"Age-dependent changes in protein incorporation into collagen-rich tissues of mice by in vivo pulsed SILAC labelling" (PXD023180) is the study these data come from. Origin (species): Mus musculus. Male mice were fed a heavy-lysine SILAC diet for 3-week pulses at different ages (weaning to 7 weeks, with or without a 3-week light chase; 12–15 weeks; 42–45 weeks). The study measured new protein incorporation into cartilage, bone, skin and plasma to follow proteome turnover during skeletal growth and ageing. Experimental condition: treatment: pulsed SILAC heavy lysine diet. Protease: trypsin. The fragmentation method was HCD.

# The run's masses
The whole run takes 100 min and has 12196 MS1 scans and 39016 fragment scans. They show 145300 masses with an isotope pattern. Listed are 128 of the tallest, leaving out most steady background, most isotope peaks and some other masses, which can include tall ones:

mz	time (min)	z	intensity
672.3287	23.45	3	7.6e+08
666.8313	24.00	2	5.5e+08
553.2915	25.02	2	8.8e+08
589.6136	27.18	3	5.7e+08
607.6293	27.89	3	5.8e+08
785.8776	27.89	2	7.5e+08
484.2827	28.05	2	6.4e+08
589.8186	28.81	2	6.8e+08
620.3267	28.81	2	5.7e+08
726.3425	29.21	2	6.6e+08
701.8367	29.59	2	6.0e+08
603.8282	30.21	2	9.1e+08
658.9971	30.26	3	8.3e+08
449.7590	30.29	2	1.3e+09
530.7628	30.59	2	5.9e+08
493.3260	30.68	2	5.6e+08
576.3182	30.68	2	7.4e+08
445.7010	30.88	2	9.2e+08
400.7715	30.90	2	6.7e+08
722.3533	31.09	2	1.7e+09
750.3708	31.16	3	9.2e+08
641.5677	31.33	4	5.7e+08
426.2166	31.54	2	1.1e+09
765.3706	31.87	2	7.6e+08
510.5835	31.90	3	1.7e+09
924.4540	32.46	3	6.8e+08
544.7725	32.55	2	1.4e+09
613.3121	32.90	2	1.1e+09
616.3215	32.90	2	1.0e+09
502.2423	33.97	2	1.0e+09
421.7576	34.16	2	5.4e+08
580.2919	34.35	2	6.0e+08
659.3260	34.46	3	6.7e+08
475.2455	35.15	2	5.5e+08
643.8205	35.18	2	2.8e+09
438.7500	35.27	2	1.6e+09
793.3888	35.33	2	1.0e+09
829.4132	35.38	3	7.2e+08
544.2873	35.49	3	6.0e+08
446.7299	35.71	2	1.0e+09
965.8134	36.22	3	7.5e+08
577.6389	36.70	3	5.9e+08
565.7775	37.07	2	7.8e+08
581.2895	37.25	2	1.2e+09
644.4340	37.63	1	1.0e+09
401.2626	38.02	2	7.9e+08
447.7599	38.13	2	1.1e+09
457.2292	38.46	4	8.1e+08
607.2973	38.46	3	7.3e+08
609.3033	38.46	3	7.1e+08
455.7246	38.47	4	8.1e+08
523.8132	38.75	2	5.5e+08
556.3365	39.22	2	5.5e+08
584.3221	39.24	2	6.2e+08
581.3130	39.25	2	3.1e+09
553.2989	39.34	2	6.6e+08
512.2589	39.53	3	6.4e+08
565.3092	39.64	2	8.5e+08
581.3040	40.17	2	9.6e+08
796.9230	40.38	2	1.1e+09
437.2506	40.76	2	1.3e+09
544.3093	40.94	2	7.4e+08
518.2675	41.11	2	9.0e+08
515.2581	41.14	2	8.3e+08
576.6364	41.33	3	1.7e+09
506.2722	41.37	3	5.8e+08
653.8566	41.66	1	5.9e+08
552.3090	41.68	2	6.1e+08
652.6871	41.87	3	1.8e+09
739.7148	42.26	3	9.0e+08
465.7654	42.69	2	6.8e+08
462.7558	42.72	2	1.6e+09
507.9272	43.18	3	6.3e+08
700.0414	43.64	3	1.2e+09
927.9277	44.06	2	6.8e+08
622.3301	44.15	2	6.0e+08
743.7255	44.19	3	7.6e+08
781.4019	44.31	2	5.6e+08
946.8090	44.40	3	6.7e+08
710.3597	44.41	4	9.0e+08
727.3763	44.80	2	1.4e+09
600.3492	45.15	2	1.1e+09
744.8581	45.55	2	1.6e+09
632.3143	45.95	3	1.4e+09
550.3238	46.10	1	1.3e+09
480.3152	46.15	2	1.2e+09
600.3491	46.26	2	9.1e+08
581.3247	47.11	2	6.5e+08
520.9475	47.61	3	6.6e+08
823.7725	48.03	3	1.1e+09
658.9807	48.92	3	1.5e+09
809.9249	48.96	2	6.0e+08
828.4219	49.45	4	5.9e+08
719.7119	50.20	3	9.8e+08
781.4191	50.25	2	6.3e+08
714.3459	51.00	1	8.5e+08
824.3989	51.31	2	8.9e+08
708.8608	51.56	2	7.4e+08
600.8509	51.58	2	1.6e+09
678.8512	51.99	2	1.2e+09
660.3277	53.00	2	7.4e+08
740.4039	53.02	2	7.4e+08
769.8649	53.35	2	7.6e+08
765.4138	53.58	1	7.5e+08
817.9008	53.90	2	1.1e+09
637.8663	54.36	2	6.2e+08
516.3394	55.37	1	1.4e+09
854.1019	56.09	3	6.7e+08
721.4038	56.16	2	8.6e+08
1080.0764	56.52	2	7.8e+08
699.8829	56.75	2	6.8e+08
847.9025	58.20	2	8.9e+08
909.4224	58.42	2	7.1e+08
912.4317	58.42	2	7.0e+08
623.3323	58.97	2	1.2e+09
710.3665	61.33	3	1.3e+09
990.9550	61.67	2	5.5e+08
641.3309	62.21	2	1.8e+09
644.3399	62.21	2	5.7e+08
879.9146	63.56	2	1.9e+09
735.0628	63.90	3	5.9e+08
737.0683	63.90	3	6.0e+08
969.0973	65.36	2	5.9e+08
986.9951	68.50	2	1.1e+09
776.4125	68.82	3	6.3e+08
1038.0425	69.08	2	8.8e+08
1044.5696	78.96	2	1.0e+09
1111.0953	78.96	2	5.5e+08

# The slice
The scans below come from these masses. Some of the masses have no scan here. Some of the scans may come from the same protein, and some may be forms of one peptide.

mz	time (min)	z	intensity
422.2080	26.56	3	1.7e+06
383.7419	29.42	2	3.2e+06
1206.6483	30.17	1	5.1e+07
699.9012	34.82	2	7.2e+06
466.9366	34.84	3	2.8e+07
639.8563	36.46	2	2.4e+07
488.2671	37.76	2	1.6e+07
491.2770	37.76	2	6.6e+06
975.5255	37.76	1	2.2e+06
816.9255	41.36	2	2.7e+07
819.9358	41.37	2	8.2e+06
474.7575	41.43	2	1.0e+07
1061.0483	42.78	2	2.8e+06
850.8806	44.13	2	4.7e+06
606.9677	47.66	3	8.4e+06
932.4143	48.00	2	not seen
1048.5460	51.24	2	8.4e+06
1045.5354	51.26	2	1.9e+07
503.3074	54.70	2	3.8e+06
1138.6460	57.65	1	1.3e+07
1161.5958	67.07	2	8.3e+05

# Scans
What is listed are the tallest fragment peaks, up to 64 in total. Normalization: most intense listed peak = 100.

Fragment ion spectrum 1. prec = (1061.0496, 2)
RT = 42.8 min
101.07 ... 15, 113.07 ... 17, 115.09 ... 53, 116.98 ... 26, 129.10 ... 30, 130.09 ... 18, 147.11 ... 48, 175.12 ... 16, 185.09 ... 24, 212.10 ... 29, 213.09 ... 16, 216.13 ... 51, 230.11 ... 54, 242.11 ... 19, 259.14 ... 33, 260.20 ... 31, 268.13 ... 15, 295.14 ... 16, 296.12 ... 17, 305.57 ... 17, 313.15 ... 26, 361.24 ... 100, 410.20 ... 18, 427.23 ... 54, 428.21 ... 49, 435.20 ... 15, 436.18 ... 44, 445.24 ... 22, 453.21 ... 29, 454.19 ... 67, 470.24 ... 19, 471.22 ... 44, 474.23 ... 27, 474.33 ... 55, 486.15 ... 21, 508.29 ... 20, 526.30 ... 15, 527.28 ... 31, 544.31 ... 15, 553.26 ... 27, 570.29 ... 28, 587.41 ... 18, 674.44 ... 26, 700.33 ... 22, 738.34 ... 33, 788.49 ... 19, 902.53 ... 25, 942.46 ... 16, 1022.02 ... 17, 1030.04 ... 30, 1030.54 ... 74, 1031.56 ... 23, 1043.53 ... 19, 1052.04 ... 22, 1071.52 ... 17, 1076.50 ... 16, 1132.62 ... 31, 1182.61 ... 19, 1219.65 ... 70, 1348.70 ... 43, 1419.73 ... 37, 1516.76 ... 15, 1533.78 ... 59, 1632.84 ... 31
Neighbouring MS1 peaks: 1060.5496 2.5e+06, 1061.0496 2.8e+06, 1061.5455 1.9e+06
Annotated peaks:
147.11 y1
260.20 y2
361.24 y3
474.33 y4
587.41 y5
674.44 y6
788.49 y7
902.53 y8
1031.56 y9
1132.62 y10
1219.65 y11
1348.70 y12
1419.73 y13
230.11 b2
129.10 y1-H2O
130.09 y1-NH3
1516.76 y14-H2O
212.10 b2-H2O
213.09 b2-NH3
313.15 b3-H2O
470.24 b4-NH3
1071.52 b10-H2O
101.07 a1
Candidate sequences: {"QTTRVN(+0.98)AESTENNSLLTIK with an M+1 precursor": "tentative, 45%", "QTTRVNAESTENNSLLTIK with an M+2 precursor": "doubtful, 35%", "Q(+0.98)TTRVNAESTENNSLLTIK with an M+1 precursor": "doubtful, 10%"}
Either deamidation, or the instrument picked a heavier isotope.
Protein: Titin (Ttn, A2ASS6)

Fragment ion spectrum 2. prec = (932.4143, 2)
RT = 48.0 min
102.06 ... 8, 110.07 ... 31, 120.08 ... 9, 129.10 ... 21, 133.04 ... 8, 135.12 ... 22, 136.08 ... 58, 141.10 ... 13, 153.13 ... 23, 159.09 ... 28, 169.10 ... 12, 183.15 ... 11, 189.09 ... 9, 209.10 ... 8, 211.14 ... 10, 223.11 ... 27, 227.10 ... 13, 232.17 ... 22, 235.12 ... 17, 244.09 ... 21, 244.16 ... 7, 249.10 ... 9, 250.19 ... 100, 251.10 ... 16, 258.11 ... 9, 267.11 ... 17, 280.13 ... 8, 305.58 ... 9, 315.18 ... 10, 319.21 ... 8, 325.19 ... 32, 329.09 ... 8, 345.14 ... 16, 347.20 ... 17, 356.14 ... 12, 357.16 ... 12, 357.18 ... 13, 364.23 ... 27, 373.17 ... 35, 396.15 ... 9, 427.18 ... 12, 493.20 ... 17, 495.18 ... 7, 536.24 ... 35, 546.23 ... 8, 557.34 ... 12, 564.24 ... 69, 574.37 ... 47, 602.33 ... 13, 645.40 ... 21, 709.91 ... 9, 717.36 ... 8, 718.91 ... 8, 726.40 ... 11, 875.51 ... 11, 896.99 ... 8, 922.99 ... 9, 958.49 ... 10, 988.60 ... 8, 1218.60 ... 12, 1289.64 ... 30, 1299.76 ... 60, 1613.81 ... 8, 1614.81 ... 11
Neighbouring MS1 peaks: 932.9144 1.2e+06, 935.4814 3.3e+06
Annotated peaks:
345.14 y2
189.09 b2
602.33 b5
717.36 b6
958.49 b8
357.16 b3-H2O
102.06 immonium E
133.04 immonium C(cam)
136.08 immonium Y
159.09 immonium W
Candidate sequences: {"TSWKVDQLQEGC(+57.02)SYY": "leaning, 75%", "another sequence or form": "doubtful, 25%"}
Protein: Titin (Ttn, A2ASS6), if the peptide is right

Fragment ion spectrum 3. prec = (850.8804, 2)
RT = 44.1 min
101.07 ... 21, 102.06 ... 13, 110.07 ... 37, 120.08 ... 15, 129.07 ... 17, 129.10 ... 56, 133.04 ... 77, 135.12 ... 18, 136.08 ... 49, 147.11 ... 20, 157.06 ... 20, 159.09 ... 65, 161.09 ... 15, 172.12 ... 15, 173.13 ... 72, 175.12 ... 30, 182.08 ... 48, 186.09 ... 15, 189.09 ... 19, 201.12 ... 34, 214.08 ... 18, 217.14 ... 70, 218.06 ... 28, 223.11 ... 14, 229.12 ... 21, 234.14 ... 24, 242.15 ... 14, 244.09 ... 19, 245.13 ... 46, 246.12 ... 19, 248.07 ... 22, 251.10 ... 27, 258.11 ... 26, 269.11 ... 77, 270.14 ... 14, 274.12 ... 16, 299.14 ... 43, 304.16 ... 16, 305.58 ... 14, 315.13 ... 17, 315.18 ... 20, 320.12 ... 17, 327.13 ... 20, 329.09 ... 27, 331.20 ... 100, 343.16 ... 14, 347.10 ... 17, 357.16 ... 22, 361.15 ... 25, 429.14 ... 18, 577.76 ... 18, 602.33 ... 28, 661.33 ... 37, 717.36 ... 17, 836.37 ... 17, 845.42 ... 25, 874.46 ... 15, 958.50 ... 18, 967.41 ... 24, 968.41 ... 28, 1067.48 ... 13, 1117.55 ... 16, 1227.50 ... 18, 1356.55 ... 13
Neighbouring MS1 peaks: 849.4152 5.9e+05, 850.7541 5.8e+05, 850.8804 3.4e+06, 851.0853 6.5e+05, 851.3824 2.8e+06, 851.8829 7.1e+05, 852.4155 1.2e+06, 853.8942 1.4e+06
Annotated peaks:
182.08 y1
269.11 y2
429.14 y3
189.09 b2
602.33 b5
717.36 b6
845.42 b7
958.50 b8
251.10 y2-H2O
357.16 b3-H2O
161.09 a2
315.13 internal QEG
329.09 internal EGC(+57.02)-H2O
343.16 internal VDQ
347.10 internal EGC(+57.02)
101.07 immonium Q
102.06 immonium E
133.04 immonium C(cam)
136.08 immonium Y
159.09 immonium W
Candidate sequences: {"TSWKVDQLQEGC(+57.02)SY": "confident, 99%"}
Protein: Titin (Ttn, A2ASS6)

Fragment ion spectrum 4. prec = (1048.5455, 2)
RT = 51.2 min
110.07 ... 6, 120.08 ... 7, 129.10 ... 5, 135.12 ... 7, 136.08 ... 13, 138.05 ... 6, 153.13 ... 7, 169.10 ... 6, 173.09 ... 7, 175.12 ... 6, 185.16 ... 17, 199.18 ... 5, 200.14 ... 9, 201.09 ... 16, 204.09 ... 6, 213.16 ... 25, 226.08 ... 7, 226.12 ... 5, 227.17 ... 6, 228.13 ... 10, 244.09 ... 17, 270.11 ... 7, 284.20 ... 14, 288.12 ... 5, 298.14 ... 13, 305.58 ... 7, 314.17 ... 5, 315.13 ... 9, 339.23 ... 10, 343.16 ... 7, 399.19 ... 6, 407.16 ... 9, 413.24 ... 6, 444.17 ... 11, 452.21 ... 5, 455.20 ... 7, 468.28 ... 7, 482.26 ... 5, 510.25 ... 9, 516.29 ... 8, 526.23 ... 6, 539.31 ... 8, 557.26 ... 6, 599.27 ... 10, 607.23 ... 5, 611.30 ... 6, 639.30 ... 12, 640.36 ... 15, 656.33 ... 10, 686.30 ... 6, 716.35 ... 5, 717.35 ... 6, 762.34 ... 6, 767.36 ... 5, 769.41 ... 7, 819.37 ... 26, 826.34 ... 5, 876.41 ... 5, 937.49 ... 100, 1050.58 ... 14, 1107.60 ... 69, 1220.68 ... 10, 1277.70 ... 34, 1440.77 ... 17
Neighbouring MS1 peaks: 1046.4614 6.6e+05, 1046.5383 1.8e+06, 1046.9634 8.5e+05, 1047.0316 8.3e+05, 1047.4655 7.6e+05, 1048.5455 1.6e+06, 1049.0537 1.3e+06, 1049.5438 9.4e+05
Annotated peaks:
153.13 y1
339.23 y3
468.28 y4
539.31 y5
640.36 y6
769.41 y7
937.49 y9
1050.58 y10
1107.60 y11
1220.68 y12
1277.70 y13
1440.77 y14
213.16 b2
284.20 b3
413.24 b4
656.33 b6
876.41 b8
135.12 y1-H2O
510.25 b5-NH3
639.30 b6-NH3
185.16 a2
169.10 internal PA
173.09 internal TA
201.09 internal AE
226.08 internal EN-H2O
228.13 internal GIG
244.09 internal EN
270.11 internal AES-H2O
288.12 internal AES
298.14 internal PAE
314.17 internal LAE
315.13 internal AEN
399.19 internal PAET
407.16 internal NEY
444.17 internal AENE
599.27 internal PAETAE
136.08 immonium Y
Candidate sequences: {"VLAENEYGIGLPAETAESVK(+6.02)": "confident, 99%"}
Protein: Titin (Ttn, A2ASS6)

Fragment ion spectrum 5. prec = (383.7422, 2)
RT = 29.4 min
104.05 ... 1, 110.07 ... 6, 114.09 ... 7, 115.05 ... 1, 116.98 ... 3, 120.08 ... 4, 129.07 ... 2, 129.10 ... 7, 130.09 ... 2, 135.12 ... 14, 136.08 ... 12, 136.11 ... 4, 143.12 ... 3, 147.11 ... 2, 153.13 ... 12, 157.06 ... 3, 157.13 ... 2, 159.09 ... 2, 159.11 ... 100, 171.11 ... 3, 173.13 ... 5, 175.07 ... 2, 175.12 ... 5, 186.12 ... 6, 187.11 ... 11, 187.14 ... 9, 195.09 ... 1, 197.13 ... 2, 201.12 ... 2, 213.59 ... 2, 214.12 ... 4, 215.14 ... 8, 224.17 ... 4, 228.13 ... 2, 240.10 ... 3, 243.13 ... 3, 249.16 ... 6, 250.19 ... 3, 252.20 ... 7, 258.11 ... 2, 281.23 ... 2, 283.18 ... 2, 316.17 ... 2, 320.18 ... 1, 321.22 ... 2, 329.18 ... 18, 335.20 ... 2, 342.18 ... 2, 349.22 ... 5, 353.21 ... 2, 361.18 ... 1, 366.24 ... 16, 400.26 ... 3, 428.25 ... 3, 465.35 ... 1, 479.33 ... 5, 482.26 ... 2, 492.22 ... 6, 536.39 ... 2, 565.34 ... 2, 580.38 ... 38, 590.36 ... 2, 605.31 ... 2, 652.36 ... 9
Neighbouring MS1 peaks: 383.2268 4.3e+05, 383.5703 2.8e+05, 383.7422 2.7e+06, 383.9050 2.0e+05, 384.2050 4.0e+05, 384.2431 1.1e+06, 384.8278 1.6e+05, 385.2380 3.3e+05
Annotated peaks:
153.13 y1
252.20 y2
366.24 y3
479.33 y4
580.38 y5
187.11 b2
135.12 y1-H2O
136.11 y1-NH3
349.22 y3-NH3
159.11 a2
173.13 internal VT-CO
186.12 internal NV-CO
187.14 internal TI-CO
197.13 internal TI-H2O
201.12 internal VT
214.12 internal NV
215.14 internal TI
228.13 internal IN
329.18 internal TIN
428.25 internal VTIN
Candidate sequences: {"SVTINVK(+6.02)": "confident, 99%"}
Protein: Titin (Ttn, A2ASS6)

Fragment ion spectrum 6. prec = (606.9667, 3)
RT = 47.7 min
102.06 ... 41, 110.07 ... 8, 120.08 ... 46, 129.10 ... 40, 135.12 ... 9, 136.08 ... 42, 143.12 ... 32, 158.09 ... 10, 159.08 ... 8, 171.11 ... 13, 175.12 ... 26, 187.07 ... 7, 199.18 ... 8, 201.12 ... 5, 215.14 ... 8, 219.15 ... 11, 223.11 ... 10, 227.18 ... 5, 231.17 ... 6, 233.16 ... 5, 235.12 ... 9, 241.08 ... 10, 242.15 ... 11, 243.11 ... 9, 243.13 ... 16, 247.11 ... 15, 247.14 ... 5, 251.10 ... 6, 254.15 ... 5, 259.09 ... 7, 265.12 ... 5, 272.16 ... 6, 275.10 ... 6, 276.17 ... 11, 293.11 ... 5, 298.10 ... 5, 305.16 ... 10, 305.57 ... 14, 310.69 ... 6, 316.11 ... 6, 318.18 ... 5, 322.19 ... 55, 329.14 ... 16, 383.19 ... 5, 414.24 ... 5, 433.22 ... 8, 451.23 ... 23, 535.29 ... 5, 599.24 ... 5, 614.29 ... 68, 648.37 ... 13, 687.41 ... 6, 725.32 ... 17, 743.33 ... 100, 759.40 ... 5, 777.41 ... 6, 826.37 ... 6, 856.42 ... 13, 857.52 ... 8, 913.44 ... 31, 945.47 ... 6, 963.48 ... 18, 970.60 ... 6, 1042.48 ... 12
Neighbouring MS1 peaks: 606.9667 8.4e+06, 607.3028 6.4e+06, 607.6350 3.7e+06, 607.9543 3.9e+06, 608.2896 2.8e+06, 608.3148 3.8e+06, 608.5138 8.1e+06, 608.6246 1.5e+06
Annotated peaks:
175.12 y1
322.19 y2
451.23 y3
614.29 y4
743.33 y5
856.42 y6
913.44 y7
1042.48 y8
276.17 b2
535.29 b5
648.37 b6
777.41 b7
963.48 b9
158.09 y1-NH3
305.16 y2-NH3
433.22 y3-H2O
725.32 y5-H2O
759.40 b7-H2O
945.47 b9-H2O
143.12 internal GL-CO
159.08 internal TG
171.11 internal GL
187.07 internal EG
215.14 internal LE-CO
241.08 internal EE-H2O
243.13 internal LE
254.15 internal TGL-H2O
259.09 internal EE
265.12 internal EY-CO
272.16 internal TGL
275.10 internal EY-H2O
293.11 internal EY
298.10 internal EEG-H2O
316.11 internal EEG
102.06 immonium E
120.08 immonium F
136.08 immonium Y
Candidate sequences: {"FKTTGLEEGIEYEFR": "confident, 98%"}
Protein: Titin (Ttn, A2ASS6)

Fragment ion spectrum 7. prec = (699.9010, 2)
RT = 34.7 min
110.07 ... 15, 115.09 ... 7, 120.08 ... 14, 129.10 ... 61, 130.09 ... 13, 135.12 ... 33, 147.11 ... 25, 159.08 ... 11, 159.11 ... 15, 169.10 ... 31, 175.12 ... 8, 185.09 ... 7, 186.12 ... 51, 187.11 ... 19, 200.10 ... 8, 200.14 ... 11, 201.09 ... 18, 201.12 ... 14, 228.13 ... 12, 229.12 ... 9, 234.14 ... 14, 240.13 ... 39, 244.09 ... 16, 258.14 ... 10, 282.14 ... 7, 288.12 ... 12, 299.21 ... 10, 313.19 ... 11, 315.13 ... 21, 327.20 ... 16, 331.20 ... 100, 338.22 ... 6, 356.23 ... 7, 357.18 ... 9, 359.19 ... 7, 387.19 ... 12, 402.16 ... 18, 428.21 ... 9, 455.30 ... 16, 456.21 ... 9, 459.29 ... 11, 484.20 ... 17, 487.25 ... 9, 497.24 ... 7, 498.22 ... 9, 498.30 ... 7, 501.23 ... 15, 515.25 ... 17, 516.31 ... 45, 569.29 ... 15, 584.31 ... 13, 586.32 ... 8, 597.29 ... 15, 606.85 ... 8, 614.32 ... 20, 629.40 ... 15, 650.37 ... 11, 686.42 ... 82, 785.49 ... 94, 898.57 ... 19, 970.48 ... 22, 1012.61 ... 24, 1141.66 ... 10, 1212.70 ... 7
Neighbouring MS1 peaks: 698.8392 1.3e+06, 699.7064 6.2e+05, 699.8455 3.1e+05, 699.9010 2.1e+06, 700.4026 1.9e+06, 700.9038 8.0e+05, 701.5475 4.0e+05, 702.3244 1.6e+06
Annotated peaks:
147.11 y1
234.14 y2
331.20 y3
459.29 y4
516.31 y5
629.40 y6
686.42 y7
785.49 y8
898.57 y9
1012.61 y10
1141.66 y11
1212.70 y12
606.85 y12 2+
650.37 y13 2+
187.11 b2
258.14 b3
387.19 b4
501.23 b5
614.32 b6
129.10 y1-H2O
130.09 y1-NH3
313.19 y3-H2O
498.30 y5-H2O
169.10 b2-H2O
240.13 b3-H2O
484.20 b5-NH3
597.29 b6-NH3
159.11 a2
359.19 a4
586.32 a6
159.08 internal SA
185.09 internal PS
186.12 internal GK
200.14 internal NI-CO
201.09 internal AE
228.13 internal NI
244.09 internal EN
288.12 internal SAE
299.21 internal IGK
315.13 internal AEN
327.20 internal NIV
356.23 internal GIGK
357.18 internal ENI
402.16 internal SAEN
428.21 internal AENI
Candidate sequences: {"VSAENIVGIGKPSK": "confident, 99%"}
Protein: Titin (Ttn, A2ASS6)

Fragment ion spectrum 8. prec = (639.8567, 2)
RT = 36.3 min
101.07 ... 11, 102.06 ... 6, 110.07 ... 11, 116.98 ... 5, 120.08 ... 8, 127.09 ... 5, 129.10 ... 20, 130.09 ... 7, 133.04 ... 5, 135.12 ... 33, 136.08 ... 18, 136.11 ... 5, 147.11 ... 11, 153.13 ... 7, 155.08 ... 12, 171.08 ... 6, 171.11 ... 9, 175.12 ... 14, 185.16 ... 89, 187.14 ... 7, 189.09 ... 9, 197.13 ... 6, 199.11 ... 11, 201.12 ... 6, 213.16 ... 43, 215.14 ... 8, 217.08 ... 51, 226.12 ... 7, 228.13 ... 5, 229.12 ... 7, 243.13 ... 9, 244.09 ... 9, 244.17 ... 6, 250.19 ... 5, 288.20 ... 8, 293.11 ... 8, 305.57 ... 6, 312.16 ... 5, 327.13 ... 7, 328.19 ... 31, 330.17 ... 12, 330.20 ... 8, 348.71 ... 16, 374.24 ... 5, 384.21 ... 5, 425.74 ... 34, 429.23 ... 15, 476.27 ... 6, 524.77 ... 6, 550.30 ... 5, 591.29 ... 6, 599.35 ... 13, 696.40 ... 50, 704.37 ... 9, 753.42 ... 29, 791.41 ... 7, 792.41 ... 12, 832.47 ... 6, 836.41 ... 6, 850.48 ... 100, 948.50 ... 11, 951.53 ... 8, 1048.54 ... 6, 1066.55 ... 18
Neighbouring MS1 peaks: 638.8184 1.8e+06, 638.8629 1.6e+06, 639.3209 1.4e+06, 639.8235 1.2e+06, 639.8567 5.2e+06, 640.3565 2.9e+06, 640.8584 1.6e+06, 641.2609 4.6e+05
Annotated peaks:
147.11 y1
374.24 y3
599.35 y5
696.40 y6
348.71 y6 2+
753.42 y7
850.48 y8
425.74 y8 2+
951.53 y9
476.27 y9 2+
1066.55 y10
213.16 b2
328.19 b3
429.23 b4
129.10 y1-H2O
130.09 y1-NH3
1048.54 y10-H2O
524.77 y10-H2O 2+
185.16 a2
127.09 internal PG-CO
155.08 internal PG
171.11 internal TP-CO
189.09 internal DT-CO
199.11 internal TP
201.12 internal LD-CO
217.08 internal DT
226.12 internal PQ
228.13 internal NL
229.12 internal LD
312.16 internal LDT-H2O
330.17 internal LDT
550.30 internal PPQNL
591.29 internal PGPPQN
101.07 immonium Q
Candidate sequences: {"VLDTPGPPQNLK": "confident, 99%"}
Protein: Titin (Ttn, A2ASS6)

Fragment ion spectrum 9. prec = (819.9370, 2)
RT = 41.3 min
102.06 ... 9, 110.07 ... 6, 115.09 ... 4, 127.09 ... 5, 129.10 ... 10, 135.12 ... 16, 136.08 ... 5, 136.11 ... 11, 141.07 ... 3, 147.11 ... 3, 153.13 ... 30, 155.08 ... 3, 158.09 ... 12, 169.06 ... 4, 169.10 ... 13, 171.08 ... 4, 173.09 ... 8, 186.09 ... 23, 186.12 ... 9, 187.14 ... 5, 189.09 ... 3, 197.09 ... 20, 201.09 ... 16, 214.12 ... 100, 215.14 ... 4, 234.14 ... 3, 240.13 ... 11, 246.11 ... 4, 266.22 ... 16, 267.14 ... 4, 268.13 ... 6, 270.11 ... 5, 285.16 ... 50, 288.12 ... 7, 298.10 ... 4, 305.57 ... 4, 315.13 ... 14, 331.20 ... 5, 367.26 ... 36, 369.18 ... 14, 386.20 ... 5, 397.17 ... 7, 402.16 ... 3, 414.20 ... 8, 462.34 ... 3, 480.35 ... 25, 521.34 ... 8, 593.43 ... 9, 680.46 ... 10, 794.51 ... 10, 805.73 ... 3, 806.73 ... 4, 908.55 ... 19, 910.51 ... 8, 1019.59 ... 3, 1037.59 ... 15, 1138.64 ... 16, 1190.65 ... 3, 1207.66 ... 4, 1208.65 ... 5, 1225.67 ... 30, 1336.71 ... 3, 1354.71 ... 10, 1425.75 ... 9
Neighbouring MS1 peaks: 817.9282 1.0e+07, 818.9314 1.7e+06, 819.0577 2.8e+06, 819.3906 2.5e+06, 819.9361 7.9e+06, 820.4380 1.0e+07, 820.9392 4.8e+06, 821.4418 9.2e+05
Annotated peaks:
153.13 y1
266.22 y2
367.26 y3
480.35 y4
593.43 y5
680.46 y6
794.51 y7
908.55 y8
1037.59 y9
1138.64 y10
1225.67 y11
1354.71 y12
1425.75 y13
214.12 b2
285.16 b3
414.20 b4
135.12 y1-H2O
136.11 y1-NH3
462.34 y4-H2O
1019.59 y9-H2O
1207.66 y11-H2O
1208.65 y11-NH3
1336.71 y12-H2O
197.09 b2-NH3
267.14 b3-H2O
268.13 b3-NH3
397.17 b4-NH3
186.12 a2
386.20 a4
158.09 internal NA-CO
171.08 internal ST-H2O
173.09 internal AE-CO
186.09 internal NA
187.14 internal LT-CO
189.09 internal ST
201.09 internal AE
215.14 internal LT
270.11 internal AES-H2O
288.12 internal AES
315.13 internal NAE
402.16 internal NAES
102.06 immonium E
Candidate sequences: {"VNAESTENNSLLTIK(+6.02)": "confident, 99%"}
Protein: Titin (Ttn, A2ASS6)

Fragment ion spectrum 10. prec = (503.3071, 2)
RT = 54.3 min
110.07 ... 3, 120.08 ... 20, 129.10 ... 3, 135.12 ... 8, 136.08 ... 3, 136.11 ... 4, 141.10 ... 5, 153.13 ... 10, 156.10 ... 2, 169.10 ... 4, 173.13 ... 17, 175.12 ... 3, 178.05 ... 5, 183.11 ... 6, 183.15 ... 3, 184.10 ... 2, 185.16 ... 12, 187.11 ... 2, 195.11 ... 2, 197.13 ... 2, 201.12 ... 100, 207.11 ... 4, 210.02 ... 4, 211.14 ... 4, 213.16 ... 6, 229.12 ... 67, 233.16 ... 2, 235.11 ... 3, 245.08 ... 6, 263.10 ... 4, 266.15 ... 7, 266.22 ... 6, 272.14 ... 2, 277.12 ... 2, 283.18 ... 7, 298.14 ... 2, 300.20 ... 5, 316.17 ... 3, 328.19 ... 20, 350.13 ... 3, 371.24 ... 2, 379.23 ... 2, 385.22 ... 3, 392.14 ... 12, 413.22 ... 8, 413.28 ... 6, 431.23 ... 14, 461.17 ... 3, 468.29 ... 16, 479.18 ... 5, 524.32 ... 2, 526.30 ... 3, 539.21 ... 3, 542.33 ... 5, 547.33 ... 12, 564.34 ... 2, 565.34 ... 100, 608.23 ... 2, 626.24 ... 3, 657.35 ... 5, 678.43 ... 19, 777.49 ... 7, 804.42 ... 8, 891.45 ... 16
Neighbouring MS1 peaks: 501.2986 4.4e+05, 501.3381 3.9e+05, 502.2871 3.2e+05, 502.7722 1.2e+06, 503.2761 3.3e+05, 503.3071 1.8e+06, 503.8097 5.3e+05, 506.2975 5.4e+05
Annotated peaks:
153.13 y1
300.20 y2
371.24 y3
468.29 y4
565.34 y5
283.18 y5 2+
678.43 y6
777.49 y7
229.12 b2
328.19 b3
135.12 y1-H2O
136.11 y1-NH3
201.12 a2
141.10 internal PA-CO
169.10 internal PA
183.15 internal IP-CO
185.16 internal LV-CO
195.11 internal PP
211.14 internal IP
213.16 internal LV
266.15 internal PPA
316.17 internal PAF
379.23 internal IPPA
413.22 internal PPAF
120.08 immonium F
Candidate sequences: {"DLVIPPAFK(+6.02)": "confident, 99%"}
Protein: Titin (Ttn, A2ASS6)

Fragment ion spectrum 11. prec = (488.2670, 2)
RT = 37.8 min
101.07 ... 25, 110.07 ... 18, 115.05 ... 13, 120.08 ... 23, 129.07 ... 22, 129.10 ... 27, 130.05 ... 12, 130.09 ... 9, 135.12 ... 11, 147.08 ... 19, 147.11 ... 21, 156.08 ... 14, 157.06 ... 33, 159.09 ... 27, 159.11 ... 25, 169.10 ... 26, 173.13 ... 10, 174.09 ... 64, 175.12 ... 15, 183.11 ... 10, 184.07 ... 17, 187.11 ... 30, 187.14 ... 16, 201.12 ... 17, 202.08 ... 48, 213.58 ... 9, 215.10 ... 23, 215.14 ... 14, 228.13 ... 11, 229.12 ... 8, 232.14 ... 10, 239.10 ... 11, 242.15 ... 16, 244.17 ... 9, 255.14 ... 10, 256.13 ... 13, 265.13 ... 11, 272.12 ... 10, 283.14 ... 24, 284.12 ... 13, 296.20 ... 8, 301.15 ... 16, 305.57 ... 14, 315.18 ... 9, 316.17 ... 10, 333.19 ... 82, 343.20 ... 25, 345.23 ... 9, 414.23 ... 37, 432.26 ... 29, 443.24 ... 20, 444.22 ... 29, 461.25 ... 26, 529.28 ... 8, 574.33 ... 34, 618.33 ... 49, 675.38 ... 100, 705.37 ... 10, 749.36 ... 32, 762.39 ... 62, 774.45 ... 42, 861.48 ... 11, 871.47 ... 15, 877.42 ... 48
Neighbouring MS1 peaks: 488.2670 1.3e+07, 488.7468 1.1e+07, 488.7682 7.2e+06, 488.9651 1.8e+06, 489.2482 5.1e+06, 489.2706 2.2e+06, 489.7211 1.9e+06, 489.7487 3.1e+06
Annotated peaks:
147.11 y1
333.19 y2
461.25 y3
574.33 y4
675.38 y5
774.45 y6
861.48 y7
202.08 b2
301.15 b3
129.10 y1-H2O
130.09 y1-NH3
315.18 y2-H2O
316.17 y2-NH3
443.24 y3-H2O
444.22 y3-NH3
184.07 b2-H2O
283.14 b3-H2O
284.12 b3-NH3
174.09 a2
343.20 internal TLQ
529.28 internal TLQW
101.07 immonium Q
159.09 immonium W
Candidate sequences: {"NSVTLQWK": "confident, 99%"}
Protein: Titin (Ttn, A2ASS6)

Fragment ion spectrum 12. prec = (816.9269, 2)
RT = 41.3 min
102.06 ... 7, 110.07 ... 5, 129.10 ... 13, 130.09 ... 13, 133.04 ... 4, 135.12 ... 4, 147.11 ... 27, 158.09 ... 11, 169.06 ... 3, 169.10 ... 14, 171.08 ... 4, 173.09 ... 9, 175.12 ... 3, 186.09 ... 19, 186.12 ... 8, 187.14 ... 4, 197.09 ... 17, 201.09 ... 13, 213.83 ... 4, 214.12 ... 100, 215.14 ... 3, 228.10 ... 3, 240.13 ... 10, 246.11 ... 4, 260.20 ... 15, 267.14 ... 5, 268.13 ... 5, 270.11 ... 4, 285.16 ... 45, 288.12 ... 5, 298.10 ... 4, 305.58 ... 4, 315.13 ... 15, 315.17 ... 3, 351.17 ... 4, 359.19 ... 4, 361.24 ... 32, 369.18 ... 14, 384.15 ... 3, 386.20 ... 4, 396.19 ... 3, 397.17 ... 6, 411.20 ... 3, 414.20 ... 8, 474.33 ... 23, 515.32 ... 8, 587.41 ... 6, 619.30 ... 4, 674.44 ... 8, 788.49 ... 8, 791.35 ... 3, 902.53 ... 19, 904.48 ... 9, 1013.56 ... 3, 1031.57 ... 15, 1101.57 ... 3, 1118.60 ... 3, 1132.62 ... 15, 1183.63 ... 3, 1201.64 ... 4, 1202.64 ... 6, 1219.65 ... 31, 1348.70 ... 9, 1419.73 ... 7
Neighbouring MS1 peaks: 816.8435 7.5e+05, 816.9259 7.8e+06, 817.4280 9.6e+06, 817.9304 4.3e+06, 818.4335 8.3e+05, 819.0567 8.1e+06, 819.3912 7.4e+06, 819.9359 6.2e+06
Against scan 9, the neutral mass is about 6.02 Da lighter. The peaks in common include that scan's b2, b3 and b4. Moved by the same mass: that scan's y1 to 147.11, y2 to 260.20, y3 to 361.24, y4 to 474.33, y5 to 587.41.
Annotated peaks:
147.11 y1
260.20 y2
361.24 y3
474.33 y4
587.41 y5
674.44 y6
788.49 y7
902.53 y8
1031.57 y9
1132.62 y10
1219.65 y11
1348.70 y12
1419.73 y13
214.12 b2
285.16 b3
414.20 b4
129.10 y1-H2O
130.09 y1-NH3
1013.56 y9-H2O
1201.64 y11-H2O
197.09 b2-NH3
267.14 b3-H2O
268.13 b3-NH3
396.19 b4-H2O
397.17 b4-NH3
186.12 a2
386.20 a4
158.09 internal NA-CO
173.09 internal AE-CO
186.09 internal NA
187.14 internal LT-CO
201.09 internal AE
215.14 internal LT
270.11 internal AES-H2O
288.12 internal AES
315.13 internal NAE
315.17 internal NSL
102.06 immonium E
Candidate sequences: {"VNAESTENNSLLTIK": "confident, 99%"}
Protein: Titin (Ttn, A2ASS6)

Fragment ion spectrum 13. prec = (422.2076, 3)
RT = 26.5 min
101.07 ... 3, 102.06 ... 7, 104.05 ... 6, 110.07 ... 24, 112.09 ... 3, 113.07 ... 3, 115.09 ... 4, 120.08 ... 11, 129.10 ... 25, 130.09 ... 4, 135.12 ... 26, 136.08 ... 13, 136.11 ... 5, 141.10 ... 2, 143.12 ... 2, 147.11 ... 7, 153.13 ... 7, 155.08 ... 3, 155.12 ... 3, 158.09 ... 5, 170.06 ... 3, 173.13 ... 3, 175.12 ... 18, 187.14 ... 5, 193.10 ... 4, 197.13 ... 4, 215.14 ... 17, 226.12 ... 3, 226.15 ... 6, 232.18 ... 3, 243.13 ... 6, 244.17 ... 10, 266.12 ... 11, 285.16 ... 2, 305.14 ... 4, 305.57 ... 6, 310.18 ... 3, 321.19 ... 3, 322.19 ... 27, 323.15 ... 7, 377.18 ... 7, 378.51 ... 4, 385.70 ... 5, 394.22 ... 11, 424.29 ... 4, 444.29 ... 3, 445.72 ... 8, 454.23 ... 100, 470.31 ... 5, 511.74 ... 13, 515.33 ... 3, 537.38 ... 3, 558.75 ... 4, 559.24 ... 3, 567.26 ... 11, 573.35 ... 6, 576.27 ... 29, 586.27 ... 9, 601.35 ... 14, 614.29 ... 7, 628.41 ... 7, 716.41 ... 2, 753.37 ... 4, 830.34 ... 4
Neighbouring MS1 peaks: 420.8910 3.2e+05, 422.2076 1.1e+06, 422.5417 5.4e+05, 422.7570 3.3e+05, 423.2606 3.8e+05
Annotated peaks:
175.12 y1
322.19 y2
226.12 y3 2+
614.29 y4
385.70 y5 2+
454.23 y6 2+
511.74 y7 2+
576.27 y8 2+
243.13 b2
158.09 y1-NH3
753.37 y5-NH3
445.72 y6-NH3 2+
567.26 y8-H2O 2+
215.14 a2
586.27 internal HRYE
102.06 immonium E
110.07 immonium H
112.09 immonium R-NH3
120.08 immonium F
136.08 immonium Y
Candidate sequences: {"LEDHRYEFR": "confident, 99%"}
Protein: Titin (Ttn, A2ASS6)

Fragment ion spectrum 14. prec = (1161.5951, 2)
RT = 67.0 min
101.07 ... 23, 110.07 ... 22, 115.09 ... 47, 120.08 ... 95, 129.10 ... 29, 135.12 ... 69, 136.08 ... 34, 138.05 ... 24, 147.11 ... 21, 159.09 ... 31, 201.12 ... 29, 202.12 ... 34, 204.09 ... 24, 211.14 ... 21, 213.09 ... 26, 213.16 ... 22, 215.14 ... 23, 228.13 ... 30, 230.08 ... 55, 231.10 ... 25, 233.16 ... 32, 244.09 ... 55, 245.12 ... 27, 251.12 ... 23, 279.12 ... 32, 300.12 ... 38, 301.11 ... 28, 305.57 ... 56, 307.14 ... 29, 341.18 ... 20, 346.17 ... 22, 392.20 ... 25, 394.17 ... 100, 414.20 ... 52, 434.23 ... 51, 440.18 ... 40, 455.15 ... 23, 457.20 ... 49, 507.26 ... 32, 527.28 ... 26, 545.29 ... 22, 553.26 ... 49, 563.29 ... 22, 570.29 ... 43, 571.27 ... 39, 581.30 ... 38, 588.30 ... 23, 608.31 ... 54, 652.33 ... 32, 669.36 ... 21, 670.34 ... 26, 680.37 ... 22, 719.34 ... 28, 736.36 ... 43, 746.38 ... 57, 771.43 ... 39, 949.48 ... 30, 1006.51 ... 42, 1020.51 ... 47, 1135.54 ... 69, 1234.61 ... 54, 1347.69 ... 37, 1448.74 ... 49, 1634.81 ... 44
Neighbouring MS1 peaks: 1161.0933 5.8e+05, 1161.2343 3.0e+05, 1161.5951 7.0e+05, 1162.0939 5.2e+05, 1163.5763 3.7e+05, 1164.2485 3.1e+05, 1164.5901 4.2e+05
Annotated peaks:
147.11 y1
307.14 y2
394.17 y3
507.26 y4
608.31 y5
736.36 y6
949.48 y8
1020.51 y9
1135.54 y10
1234.61 y11
1347.69 y12
1448.74 y13
1634.81 y14
231.10 b2
129.10 y1-H2O
719.34 y6-NH3
213.09 b2-H2O
300.12 b3-H2O
457.20 b4-NH3
570.29 b5-NH3
669.36 b6-NH3
301.11 internal DAN
101.07 immonium Q
159.09 immonium W
Candidate sequences: {"ETSRLVWTLVDANVQTLSC(+57.02)K with an M+2 precursor": "fairly confident, 90%"}
Protein: Titin (Ttn, A2ASS6)

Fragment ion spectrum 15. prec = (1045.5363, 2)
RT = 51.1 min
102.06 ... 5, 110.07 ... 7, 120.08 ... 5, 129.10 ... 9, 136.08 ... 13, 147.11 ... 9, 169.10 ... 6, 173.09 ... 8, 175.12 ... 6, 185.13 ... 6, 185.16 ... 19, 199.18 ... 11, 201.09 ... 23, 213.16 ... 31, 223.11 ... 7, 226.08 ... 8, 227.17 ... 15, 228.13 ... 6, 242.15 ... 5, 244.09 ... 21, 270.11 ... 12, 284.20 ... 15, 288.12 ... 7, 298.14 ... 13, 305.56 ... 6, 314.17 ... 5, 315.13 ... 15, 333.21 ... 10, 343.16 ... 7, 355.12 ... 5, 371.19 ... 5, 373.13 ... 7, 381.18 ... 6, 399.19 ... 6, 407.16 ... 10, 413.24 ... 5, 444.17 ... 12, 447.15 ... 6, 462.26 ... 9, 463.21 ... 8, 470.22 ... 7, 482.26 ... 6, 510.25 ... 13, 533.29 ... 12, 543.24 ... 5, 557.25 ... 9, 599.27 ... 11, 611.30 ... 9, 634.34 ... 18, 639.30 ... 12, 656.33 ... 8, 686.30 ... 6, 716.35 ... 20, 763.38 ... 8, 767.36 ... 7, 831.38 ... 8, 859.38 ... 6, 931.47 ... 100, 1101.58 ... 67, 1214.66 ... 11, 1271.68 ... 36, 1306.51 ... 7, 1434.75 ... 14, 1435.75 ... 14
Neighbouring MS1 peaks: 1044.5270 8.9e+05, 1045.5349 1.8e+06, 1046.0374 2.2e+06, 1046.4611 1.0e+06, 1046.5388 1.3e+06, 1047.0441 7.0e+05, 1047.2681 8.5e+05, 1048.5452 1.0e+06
Compared with scan 4, the neutral mass is about 6.02 Da lighter. The peaks in common include scan 4's b2, b3, b4 and b6. Moved by the same mass: scan 4's y1 to 147.11, y3 to 333.21, y4 to 462.26, y5 to 533.29, y6 to 634.34.
Annotated peaks:
147.11 y1
333.21 y3
462.26 y4
533.29 y5
634.34 y6
763.38 y7
931.47 y9
1101.58 y11
1214.66 y12
1271.68 y13
1434.75 y14
213.16 b2
284.20 b3
413.24 b4
656.33 b6
129.10 y1-H2O
510.25 b5-NH3
639.30 b6-NH3
859.38 b8-NH3
185.16 a2
169.10 internal PA
173.09 internal TA
185.13 internal LA
201.09 internal AE
226.08 internal EN-H2O
228.13 internal GIG
244.09 internal EN
270.11 internal AES-H2O
288.12 internal AES
298.14 internal PAE
314.17 internal LAE
315.13 internal AEN
355.12 internal ENE-H2O
373.13 internal ENE
399.19 internal PAET
407.16 internal NEY
444.17 internal AENE
470.22 internal PAETA
599.27 internal PAETAE
102.06 immonium E
136.08 immonium Y
1435.75 y14 M+1
Candidate sequences: {"VLAENEYGIGLPAETAESVK": "confident, 99%"}
Protein: Titin (Ttn, A2ASS6)

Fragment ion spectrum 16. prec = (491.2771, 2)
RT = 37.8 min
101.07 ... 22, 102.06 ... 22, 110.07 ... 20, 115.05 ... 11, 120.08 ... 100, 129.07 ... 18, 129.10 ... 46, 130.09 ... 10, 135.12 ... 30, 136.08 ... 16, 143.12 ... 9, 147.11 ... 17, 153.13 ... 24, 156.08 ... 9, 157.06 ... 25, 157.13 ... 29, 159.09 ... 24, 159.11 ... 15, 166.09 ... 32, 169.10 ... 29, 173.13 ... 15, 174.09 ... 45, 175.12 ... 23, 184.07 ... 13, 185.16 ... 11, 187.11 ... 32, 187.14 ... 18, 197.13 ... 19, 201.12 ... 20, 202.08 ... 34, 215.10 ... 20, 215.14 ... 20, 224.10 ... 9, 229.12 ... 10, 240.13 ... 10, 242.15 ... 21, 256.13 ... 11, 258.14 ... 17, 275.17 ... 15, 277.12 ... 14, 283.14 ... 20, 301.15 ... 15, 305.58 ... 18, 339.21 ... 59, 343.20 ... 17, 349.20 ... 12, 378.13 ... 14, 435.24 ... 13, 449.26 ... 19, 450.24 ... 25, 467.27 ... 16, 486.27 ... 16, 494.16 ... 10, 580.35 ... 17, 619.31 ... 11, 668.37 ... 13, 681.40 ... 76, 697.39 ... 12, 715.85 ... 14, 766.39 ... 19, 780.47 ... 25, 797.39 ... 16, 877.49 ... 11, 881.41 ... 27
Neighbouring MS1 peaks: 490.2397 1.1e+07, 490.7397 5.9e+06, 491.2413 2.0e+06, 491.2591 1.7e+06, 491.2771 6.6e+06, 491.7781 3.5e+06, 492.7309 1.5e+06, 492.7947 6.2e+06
Relative to scan 11, the neutral mass is about 6.02 Da heavier. Recurring here: that scan's b2 and b3. Moved by the same mass: scan 11's y1 to 153.13, y2 to 339.21, y3 to 467.27, y4 to 580.35, y5 to 681.40.
Annotated peaks:
153.13 y1
339.21 y2
467.27 y3
580.35 y4
681.40 y5
780.47 y6
202.08 b2
301.15 b3
135.12 y1-H2O
449.26 y3-H2O
450.24 y3-NH3
184.07 b2-H2O
283.14 b3-H2O
174.09 a2
343.20 internal TLQ
101.07 immonium Q
159.09 immonium W
Candidate sequences: {"NSVTLQWK(+6.02)": "confident, 99%"}
Protein: Titin (Ttn, A2ASS6)

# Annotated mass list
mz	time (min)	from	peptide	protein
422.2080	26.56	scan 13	LEDHRYEFR	Ttn
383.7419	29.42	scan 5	SVTINVK(+6.02)	Ttn
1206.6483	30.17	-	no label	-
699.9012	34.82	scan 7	VSAENIVGIGKPSK	Ttn
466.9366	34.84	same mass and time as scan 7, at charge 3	VSAENIVGIGKPSK	Ttn
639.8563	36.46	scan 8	VLDTPGPPQNLK	Ttn
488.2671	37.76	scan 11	NSVTLQWK	Ttn
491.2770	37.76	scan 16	NSVTLQWK(+6.02)	Ttn
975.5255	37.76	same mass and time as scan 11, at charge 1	NSVTLQWK	Ttn
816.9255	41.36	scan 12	VNAESTENNSLLTIK	Ttn
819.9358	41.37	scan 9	VNAESTENNSLLTIK(+6.02)	Ttn
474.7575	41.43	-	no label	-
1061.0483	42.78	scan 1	QTTRVN(+0.98)AESTENNSLLTIK with an M+1 precursor (uncertain)	Ttn
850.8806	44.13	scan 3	TSWKVDQLQEGC(+57.02)SY	Ttn
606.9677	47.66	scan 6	FKTTGLEEGIEYEFR	Ttn
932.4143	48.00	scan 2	TSWKVDQLQEGC(+57.02)SYY (uncertain)	Ttn, if the peptide is right
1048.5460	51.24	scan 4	VLAENEYGIGLPAETAESVK(+6.02)	Ttn
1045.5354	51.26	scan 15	VLAENEYGIGLPAETAESVK	Ttn
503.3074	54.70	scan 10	DLVIPPAFK(+6.02)	Ttn
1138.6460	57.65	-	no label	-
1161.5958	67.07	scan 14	ETSRLVWTLVDANVQTLSC(+57.02)K with an M+2 precursor	Ttn

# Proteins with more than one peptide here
- Scans 1, 3, 4, 5, 6, 7, 8, 9, 10, 11, 12, 13, 14, 15 and 16: 12 peptides of Titin (Ttn, A2ASS6). These scans cover residues 23737-23748, 23797-23810, 23814-23833, 23932-23940, 23979-23997, 24189-24217, 24242-24249, 24293-24301, 24415-24421 and 24467-24486 of its 35213 residues. Scan 2 may belong here too.